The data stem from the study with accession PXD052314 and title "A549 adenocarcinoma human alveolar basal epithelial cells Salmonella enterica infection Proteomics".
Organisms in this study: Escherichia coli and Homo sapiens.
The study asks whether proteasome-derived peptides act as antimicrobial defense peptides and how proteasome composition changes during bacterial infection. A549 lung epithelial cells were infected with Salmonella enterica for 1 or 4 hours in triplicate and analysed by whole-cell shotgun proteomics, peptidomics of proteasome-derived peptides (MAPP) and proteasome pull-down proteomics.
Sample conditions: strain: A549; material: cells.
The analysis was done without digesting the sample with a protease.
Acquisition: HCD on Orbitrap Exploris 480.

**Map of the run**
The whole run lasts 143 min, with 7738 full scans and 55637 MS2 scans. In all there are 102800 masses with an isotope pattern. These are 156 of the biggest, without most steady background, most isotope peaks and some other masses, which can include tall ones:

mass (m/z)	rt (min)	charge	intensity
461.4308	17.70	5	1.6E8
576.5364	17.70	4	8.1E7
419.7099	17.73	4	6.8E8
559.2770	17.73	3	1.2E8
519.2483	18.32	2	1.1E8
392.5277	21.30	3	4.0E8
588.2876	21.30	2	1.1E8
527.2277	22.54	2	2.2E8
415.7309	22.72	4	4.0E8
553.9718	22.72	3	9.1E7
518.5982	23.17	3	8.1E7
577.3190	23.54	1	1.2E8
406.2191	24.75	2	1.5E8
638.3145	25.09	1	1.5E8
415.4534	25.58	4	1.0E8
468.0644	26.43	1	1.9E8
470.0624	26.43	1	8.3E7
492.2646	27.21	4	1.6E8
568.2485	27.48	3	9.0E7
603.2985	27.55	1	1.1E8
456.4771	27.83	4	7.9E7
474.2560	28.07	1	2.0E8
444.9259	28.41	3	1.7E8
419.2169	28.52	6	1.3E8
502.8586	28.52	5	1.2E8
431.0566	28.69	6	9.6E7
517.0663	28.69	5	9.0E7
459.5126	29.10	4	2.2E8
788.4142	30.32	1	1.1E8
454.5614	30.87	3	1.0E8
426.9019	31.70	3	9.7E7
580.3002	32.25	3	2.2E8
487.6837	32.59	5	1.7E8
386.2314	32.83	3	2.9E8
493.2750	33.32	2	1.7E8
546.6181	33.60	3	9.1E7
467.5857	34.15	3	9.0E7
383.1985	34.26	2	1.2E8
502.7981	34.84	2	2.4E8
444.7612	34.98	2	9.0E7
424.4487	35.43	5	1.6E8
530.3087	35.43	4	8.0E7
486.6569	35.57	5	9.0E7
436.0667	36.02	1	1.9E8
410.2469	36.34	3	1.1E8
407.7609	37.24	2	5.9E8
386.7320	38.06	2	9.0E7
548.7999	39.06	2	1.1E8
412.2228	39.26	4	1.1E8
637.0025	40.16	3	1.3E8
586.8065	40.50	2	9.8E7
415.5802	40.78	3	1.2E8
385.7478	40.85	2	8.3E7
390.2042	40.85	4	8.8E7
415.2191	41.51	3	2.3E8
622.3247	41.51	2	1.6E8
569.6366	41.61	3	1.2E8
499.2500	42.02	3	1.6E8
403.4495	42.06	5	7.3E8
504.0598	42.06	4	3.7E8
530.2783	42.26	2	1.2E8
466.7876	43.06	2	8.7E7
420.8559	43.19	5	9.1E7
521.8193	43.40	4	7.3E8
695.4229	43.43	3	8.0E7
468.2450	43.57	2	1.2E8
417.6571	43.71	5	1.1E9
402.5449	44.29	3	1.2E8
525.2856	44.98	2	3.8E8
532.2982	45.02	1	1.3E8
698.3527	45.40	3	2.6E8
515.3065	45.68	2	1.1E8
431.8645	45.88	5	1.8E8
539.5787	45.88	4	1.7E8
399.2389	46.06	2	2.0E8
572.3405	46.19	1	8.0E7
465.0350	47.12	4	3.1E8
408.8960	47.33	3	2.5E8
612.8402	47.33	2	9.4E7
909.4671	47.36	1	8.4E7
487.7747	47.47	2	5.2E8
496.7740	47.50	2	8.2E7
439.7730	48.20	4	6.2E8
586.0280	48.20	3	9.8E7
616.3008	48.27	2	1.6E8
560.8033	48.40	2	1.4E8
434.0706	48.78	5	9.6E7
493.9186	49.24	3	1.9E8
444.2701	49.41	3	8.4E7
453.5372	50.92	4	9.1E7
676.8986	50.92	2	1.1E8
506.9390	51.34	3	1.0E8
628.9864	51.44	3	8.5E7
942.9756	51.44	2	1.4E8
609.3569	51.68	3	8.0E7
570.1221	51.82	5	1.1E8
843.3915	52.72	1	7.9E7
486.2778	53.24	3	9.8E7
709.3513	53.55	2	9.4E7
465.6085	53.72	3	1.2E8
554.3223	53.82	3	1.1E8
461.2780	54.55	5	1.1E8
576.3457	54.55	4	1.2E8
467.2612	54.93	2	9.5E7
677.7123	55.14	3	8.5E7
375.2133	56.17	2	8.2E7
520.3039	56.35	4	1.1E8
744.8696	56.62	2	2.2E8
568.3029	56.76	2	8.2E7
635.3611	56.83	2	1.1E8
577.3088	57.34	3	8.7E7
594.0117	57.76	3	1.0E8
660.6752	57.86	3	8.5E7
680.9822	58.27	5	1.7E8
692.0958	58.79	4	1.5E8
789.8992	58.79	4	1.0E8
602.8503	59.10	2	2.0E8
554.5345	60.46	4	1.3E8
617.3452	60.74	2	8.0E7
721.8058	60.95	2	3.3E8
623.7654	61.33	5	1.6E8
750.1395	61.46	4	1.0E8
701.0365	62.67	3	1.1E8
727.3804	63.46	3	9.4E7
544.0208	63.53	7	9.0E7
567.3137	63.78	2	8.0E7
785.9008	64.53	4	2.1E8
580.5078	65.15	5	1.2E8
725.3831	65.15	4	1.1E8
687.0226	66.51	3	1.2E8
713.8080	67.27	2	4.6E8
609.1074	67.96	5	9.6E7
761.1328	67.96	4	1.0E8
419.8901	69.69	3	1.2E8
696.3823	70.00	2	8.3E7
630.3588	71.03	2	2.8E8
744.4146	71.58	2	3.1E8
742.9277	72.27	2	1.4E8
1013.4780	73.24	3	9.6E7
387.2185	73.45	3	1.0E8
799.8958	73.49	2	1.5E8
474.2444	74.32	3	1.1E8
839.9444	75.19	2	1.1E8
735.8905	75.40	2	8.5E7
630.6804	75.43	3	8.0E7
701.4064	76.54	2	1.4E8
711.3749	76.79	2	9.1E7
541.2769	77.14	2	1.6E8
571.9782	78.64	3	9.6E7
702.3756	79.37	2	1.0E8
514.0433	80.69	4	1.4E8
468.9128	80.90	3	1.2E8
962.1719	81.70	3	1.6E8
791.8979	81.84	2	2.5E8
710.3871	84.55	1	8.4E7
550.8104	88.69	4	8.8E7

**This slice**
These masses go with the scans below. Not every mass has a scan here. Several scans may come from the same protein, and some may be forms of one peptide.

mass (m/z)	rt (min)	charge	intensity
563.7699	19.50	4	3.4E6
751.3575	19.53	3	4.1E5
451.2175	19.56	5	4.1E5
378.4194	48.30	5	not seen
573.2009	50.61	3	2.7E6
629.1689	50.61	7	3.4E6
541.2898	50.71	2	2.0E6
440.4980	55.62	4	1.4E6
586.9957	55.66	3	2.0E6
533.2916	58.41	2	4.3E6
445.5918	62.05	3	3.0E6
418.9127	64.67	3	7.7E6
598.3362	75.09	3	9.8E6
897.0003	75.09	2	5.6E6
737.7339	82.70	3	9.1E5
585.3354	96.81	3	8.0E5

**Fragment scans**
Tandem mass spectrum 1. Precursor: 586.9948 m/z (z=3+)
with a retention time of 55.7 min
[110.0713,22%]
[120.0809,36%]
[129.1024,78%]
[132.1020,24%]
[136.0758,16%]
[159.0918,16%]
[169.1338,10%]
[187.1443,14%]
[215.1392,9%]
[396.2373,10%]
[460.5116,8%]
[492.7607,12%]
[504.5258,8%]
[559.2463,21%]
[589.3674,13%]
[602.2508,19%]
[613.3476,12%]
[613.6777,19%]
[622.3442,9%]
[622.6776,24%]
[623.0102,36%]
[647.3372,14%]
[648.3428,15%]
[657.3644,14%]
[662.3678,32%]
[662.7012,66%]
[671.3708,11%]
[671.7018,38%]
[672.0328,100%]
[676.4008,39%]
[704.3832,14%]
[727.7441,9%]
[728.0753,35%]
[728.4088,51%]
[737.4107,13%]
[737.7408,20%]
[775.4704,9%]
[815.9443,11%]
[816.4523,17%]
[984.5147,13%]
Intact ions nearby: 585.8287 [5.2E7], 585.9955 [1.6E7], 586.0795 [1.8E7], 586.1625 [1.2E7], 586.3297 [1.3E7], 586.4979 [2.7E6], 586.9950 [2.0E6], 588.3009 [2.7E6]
Assigned peaks: 492.76 (b8^2+), 589.37 (y5), 676.40 (y6), 775.47 (y7), 815.94 (y14^2+), 816.45 (y14^2+ M+1), 984.51 (b8)
Best match: KNLRDIDEVSSLLRT
P(correct): 90%

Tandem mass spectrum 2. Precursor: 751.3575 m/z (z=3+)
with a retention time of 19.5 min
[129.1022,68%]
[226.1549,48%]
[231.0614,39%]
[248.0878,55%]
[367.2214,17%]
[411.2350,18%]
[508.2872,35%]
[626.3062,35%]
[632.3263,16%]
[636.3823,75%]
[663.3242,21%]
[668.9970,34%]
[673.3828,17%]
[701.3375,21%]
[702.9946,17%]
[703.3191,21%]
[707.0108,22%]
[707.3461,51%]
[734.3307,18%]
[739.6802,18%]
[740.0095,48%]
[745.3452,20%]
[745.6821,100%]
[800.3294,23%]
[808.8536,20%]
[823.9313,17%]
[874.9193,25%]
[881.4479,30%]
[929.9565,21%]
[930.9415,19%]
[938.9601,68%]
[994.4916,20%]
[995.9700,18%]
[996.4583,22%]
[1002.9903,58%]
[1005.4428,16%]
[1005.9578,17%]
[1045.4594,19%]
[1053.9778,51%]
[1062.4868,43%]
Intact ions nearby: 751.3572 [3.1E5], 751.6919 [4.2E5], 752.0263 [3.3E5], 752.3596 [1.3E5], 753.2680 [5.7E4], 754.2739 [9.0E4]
Assigned peaks: 226.15 (b2), 231.06 (y2-NH3), 248.09 (y2), 367.22 (b8^2+), 411.24 (b5), 508.29 (b6), 636.38 (b7), 673.38 (b14^2+), 745.68 (precursor-NH3^3+), 800.33 (y14-NH3^2+), 823.93 (b16^2+), 881.45 (b17^2+), 929.96 (b18-H2O^2+), 938.96 (b18^2+), 1002.99 (b19^2+), 1005.44 (y19-NH3^2+), 1053.98 (y20-NH3^2+), 1062.49 (y20^2+)
Best match: KPAGGPKPPSGKKDWDDDQND
P(correct): 99%

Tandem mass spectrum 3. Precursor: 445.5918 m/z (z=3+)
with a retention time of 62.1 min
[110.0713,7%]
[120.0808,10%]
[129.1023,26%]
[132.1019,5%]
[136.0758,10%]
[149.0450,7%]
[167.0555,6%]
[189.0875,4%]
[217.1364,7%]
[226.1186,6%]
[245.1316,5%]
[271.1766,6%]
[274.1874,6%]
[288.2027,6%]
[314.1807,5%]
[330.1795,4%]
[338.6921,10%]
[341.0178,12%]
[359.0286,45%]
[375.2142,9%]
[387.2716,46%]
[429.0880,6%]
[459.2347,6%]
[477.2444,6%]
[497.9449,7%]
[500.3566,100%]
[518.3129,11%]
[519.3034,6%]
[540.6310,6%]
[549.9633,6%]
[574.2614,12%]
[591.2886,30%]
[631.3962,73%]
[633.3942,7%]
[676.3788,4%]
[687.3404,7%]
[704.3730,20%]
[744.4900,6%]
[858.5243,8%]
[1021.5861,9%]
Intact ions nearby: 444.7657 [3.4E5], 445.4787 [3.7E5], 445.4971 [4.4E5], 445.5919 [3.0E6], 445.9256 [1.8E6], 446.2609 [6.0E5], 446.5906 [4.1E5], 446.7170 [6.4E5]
Assigned peaks: 132.10 (y1), 136.08 (Y immonium), 217.14 (internal IM-CO), 245.13 (internal IM), 271.18 (y2-NH3), 288.20 (y2), 314.18 (b3), 387.27 (y3), 459.23 (b4-H2O), 477.24 (b4), 500.36 (y4), 574.26 (b5-NH3), 591.29 (b5), 631.40 (y5), 676.38 (a6), 687.34 (b6-NH3), 704.37 (b6), 858.52 (y7), 1021.59 (y8)
Best match: ANKYNIMLVRL
P(correct): 99%

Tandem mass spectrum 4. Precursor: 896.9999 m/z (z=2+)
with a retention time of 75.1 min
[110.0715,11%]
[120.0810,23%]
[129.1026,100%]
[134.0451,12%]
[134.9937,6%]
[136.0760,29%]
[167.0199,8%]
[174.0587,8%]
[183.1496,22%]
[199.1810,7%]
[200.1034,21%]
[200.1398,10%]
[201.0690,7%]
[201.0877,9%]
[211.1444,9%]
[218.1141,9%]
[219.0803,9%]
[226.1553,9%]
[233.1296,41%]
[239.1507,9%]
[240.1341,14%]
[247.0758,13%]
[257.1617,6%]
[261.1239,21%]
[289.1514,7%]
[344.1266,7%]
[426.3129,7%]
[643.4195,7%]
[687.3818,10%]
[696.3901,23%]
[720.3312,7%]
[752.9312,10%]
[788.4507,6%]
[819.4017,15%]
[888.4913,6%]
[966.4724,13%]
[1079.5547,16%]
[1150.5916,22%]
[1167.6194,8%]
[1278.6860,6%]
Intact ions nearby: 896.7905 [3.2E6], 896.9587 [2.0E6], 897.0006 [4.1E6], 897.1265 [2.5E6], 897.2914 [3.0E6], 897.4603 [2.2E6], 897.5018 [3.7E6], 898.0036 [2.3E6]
Assigned peaks: 120.08 (F immonium), 136.08 (Y immonium), 200.10 (y2-H2O), 200.14 (internal AK), 201.09 (y2-NH3), 218.11 (y2), 239.15 (b2-H2O), 240.13 (b2-NH3), 257.16 (b2), 289.15 (y3), 643.42 (y6), 696.39 (b12^2+), 720.33 (b6), 752.93 (b13^2+), 788.45 (b14^2+), 819.40 (b7), 888.49 (precursor-NH3^2+), 966.47 (b8), 1079.55 (b9), 1150.59 (b10), 1278.69 (b11)
Best match: KQYGNEVFLAKLIAQA
P(correct): 99%

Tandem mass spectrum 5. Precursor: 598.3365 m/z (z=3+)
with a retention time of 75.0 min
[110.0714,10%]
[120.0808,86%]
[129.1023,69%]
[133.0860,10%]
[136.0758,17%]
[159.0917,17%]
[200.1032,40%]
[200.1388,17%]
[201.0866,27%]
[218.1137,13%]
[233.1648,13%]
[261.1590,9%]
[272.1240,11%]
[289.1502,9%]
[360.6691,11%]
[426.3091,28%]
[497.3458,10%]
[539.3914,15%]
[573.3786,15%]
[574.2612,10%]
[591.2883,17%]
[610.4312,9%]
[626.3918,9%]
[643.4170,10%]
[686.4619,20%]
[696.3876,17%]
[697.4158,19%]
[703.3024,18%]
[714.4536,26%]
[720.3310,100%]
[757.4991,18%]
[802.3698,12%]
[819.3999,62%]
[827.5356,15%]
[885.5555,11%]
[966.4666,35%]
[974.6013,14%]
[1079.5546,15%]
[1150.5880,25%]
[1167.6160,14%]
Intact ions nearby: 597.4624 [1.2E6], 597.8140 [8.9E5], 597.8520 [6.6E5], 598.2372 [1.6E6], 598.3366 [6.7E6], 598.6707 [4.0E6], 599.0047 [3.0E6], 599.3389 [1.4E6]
The same neutral mass as scan 4, at another charge and at about the same time. Recurring here: scan 4's b7, b8, b9, b10, b12^2+, y2, y3 and y6.
Assigned peaks: 120.08 (b2-H2O^2+), 136.08 (Y immonium), 200.10 (y2-H2O), 200.14 (internal AK), 201.09 (y2-NH3), 218.11 (y2), 233.16 (internal FL-CO), 261.16 (internal FL), 272.12 (y3-NH3), 289.15 (y3), 360.67 (b6^2+), 426.31 (internal LAKL), 574.26 (b5-NH3), 591.29 (b5), 626.39 (y6-NH3), 643.42 (y6), 696.39 (b12^2+), 703.30 (b6-NH3), 714.45 (y7), 720.33 (b6), 802.37 (b7-NH3), 819.40 (b7), 827.54 (y8), 966.47 (b8), 974.60 (y9), 1079.55 (b9), 1150.59 (b10)
Best match: KQYGNEVFLAKLIAQA
P(correct): 99%

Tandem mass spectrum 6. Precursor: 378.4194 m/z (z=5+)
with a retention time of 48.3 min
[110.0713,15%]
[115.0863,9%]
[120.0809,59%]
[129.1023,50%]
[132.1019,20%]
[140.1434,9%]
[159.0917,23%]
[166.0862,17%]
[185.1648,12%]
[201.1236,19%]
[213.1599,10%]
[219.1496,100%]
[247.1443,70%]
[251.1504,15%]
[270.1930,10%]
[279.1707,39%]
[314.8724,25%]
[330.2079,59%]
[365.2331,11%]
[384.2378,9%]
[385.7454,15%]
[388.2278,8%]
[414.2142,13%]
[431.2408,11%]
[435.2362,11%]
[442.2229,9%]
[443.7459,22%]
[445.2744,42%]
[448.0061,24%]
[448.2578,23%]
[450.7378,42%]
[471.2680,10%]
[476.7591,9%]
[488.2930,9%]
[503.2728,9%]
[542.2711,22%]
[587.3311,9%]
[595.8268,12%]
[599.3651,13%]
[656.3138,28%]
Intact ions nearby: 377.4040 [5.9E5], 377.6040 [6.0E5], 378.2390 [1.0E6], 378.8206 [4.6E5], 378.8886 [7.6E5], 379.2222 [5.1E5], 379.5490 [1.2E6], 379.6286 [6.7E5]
Assigned peaks: 159.09 (W immonium), 201.12 (y2-H2O), 270.19 (b2), 330.21 (y8^3+), 384.24 (b3), 442.22 (b7-NH3^2+), 450.74 (b7^2+), 471.27 (b4), 599.37 (b5)
Best match: RLNSKWDLRRLCKTV
P(correct): 90%

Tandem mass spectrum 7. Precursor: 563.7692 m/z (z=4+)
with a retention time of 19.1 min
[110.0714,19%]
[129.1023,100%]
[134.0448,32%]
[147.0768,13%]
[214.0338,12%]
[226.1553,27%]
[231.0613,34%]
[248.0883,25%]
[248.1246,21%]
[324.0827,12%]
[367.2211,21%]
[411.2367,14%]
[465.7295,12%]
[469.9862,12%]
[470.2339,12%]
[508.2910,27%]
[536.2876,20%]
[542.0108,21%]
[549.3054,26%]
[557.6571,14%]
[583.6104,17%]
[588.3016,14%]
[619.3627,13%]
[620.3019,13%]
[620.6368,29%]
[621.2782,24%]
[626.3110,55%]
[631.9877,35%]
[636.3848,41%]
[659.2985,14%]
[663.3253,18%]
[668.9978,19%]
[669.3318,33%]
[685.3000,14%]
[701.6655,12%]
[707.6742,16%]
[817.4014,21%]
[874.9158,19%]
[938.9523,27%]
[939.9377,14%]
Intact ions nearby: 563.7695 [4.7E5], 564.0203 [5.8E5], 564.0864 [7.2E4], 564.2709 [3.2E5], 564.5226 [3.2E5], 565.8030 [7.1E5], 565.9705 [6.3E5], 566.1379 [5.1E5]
The same neutral mass as scan 2, at another charge and at about the same time. Shared peaks include that scan's b2, b5, b6, b7, b8^2+ and y2.
Assigned peaks: 134.04 (y1), 226.16 (b2), 231.06 (y2-NH3), 248.09 (y2), 367.22 (b8^2+), 411.24 (b5), 508.29 (b6), 619.36 (b7-NH3), 626.31 (b18^3+), 636.38 (b7), 669.00 (b19^3+), 669.33 (b19^3+ M+1)
Best match: KPAGGPKPPSGKKDWDDDQND
P(correct): 90%

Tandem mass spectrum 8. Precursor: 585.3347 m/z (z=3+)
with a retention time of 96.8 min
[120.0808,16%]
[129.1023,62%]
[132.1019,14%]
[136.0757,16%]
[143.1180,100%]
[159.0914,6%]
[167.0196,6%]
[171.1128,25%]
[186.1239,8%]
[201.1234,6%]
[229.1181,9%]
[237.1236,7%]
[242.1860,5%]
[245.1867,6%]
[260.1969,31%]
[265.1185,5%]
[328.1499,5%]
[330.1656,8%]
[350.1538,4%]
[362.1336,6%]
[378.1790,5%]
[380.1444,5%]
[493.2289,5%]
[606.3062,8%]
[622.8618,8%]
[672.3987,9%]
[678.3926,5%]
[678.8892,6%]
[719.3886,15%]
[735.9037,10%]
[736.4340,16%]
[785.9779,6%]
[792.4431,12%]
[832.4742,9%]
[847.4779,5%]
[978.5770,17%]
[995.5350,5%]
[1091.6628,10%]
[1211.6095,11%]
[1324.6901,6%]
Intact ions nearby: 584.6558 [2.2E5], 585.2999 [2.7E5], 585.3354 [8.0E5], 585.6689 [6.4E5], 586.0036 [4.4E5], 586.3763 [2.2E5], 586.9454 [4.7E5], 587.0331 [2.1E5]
Assigned peaks: 132.10 (y1), 136.08 (Y immonium), 143.12 (a2), 159.09 (W immonium), 171.11 (b2), 186.12 (internal GK), 201.12 (internal LD-CO), 229.12 (internal LD), 237.12 (internal TY-CO), 242.19 (y2-H2O), 260.20 (y2), 265.12 (internal TY), 330.17 (internal LDT), 362.13 (internal DTY-H2O), 380.14 (internal DTY), 493.23 (internal LDTY), 678.39 (y11^2+), 678.89 (y11^2+ M+1), 735.90 (y12^2+), 792.44 (y13^2+), 978.58 (y8), 1091.66 (y9)
Best match: GILDTYLGKYWAIKL
P(correct): 99%

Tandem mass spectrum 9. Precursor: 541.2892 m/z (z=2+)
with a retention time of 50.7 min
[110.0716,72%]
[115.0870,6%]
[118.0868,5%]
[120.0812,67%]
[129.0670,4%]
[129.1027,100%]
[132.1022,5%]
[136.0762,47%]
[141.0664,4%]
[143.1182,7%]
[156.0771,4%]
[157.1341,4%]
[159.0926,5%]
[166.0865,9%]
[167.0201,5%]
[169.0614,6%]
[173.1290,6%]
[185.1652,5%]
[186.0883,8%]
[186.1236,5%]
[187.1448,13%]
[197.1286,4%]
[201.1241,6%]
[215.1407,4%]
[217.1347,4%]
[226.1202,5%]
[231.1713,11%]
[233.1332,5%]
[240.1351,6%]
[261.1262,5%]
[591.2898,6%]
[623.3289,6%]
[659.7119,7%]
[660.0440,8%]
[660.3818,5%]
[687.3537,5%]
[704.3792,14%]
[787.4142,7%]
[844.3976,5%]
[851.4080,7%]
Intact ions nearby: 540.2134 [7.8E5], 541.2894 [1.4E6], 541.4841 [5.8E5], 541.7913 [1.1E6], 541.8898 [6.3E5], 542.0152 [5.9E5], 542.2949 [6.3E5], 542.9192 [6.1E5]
Assigned peaks: 118.09 (y1), 136.08 (Y immonium), 169.06 (b2-NH3), 186.09 (b2), 231.17 (y2), 591.29 (b5), 687.35 (b6-NH3), 704.38 (b6), 787.41 (b7-CH4SO), 851.41 (b7)
Best match: ANKYNIM[Oxidation]LV
P(correct): 99%

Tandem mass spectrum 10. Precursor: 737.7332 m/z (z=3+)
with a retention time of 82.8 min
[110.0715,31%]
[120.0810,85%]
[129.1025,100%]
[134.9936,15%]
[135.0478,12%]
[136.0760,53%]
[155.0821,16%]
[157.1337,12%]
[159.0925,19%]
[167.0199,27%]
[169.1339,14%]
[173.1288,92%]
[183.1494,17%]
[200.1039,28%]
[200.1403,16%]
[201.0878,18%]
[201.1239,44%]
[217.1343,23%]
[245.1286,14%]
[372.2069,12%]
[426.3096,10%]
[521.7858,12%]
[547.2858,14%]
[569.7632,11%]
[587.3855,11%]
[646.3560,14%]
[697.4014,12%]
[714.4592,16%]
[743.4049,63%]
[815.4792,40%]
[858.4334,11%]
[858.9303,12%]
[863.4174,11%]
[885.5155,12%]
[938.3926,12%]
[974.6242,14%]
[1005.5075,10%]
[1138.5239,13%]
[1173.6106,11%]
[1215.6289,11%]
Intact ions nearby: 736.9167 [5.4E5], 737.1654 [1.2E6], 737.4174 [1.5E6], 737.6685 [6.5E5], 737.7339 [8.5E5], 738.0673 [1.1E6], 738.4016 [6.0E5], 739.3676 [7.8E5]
Relative to scan 5, this peptide measures about 418.19 Da heavier. Recurring here: that scan's y7. Moved by the same mass, divided by the ion's charge: scan 5's b6 to 1138.52 (b10 here), b6^2+ to 569.76 (b10^2+ here).
Assigned peaks: 120.08 (F immonium), 136.08 (Y immonium), 173.13 (a2), 200.10 (y2-H2O), 201.09 (y2-NH3), 201.12 (b2), 426.31 (internal LAKL), 547.29 (b5), 569.76 (b10^2+), 714.46 (y7), 1138.52 (b10)
Best match: SIMSKQYGNEVFLAKLIAQA
P(correct): 60%

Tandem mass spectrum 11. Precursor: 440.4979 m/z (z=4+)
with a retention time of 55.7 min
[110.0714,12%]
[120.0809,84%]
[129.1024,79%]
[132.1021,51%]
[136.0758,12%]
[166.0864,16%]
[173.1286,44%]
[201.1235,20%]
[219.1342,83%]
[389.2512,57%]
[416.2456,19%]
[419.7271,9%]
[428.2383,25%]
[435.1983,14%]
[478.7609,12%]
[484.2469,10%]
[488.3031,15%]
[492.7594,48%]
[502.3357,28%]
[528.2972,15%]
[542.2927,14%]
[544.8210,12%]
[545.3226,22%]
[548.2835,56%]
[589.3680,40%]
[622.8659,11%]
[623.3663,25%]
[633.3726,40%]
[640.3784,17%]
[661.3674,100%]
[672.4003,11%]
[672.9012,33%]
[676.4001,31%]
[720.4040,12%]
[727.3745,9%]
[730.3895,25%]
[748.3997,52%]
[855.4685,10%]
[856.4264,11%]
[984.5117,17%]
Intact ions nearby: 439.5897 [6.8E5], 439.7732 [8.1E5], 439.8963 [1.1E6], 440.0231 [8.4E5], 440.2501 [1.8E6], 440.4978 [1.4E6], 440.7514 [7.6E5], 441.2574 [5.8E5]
Same neutral mass as scan 1, in a different charge state and at about the same time. The peaks in common include that scan's b8, b8^2+, y5 and y6.
Assigned peaks: 389.25 (y3), 419.73 (b7-NH3^2+), 428.24 (b7^2+), 484.25 (b8-NH3^2+), 492.76 (b8^2+), 502.34 (y4), 542.29 (b9^2+), 589.37 (y5), 676.40 (y6), 855.47 (b7), 984.51 (b8)
Best match: KNLRDIDEVSSLLRT
P(correct): 90%

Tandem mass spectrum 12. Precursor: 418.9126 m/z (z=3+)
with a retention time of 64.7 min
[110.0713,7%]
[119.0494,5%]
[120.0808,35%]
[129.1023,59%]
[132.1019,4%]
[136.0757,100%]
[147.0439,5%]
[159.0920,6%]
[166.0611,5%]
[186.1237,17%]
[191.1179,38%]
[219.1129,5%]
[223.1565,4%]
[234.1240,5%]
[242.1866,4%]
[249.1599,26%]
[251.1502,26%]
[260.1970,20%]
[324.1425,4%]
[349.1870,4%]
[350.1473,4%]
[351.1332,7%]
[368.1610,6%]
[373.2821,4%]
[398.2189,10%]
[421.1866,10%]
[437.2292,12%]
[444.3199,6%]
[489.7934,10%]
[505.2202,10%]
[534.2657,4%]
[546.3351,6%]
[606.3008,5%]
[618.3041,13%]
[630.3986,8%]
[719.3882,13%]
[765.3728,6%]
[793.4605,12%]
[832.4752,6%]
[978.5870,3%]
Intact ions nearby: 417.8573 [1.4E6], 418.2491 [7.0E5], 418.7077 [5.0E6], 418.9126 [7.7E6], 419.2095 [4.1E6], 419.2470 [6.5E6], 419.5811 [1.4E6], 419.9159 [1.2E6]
Against scan 8, the neutral mass is about 499.27 Da lighter. The peaks in common include scan 8's y1, y2 and y8.
Assigned peaks: 132.10 (y1), 136.08 (Y immonium), 159.09 (W immonium), 242.19 (y2-H2O), 249.16 (a2), 260.20 (y2), 349.19 (internal GKY), 373.28 (y3), 421.19 (internal YWA), 444.32 (y4), 489.79 (y8^2+), 546.34 (y9^2+), 630.40 (y5), 793.46 (y6), 978.59 (y8)
Best match: YLGKYWAIKL
P(correct): 99%

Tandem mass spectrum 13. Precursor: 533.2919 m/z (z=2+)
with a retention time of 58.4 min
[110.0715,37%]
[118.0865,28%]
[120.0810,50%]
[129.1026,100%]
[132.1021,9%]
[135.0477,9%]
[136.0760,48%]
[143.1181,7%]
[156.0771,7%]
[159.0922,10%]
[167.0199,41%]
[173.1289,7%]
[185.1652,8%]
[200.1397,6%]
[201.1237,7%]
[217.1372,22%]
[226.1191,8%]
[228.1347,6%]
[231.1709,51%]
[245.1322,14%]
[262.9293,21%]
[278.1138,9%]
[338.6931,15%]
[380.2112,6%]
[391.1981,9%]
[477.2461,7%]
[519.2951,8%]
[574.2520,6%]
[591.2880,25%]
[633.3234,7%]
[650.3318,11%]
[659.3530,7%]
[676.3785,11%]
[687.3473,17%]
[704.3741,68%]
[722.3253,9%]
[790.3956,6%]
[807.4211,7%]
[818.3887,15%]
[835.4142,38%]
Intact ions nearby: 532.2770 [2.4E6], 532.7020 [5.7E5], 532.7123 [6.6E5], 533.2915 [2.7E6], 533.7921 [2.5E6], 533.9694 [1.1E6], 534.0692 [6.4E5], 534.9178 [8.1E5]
Against scan 9, the neutral mass is about 15.99 Da lighter. Recurring here: that scan's b5, b6, y1 and y2. Moved by the same mass: scan 9's b7 to 835.41.
Assigned peaks: 118.09 (y1), 136.08 (Y immonium), 231.17 (y2), 391.20 (internal YNI), 477.25 (b4), 519.30 (internal KYNI), 591.29 (b5), 676.38 (a6), 687.35 (b6-NH3), 704.37 (b6), 807.42 (a7), 818.39 (b7-NH3), 835.41 (b7)
Best match: ANKYNIMLV
P(correct): 99%

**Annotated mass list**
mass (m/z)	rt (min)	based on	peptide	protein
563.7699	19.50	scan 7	KPAGGPKPPSGKKDWDDDQND	CCT8
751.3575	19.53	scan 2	KPAGGPKPPSGKKDWDDDQND	CCT8
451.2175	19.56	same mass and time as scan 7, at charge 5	KPAGGPKPPSGKKDWDDDQND	CCT8
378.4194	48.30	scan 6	RLNSKWDLRRLCKTV	CCT8
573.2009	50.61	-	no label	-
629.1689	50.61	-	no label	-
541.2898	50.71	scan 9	ANKYNIM[Oxidation]LV	CCT8
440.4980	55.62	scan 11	KNLRDIDEVSSLLRT	CCT8
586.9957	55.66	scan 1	KNLRDIDEVSSLLRT	CCT8
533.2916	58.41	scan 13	ANKYNIMLV	CCT8
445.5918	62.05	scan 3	ANKYNIMLVRL	CCT8
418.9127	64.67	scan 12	YLGKYWAIKL	CCT8
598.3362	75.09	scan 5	KQYGNEVFLAKLIAQA	CCT8
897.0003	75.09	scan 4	KQYGNEVFLAKLIAQA	CCT8
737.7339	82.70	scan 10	SIMSKQYGNEVFLAKLIAQA (uncertain)	CCT8, if the peptide is right
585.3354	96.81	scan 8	GILDTYLGKYWAIKL	CCT8

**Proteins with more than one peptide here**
- Scans 1, 2, 3, 4, 5, 6, 7, 8, 9, 11, 12 and 13: 8 peptides of T-complex protein 1 subunit theta (CCT8, P50990). These scans cover residues 152-166, 171-186, 305-328, 496-510 and 528-548 of its 548 residues. Scan 10 may belong here too.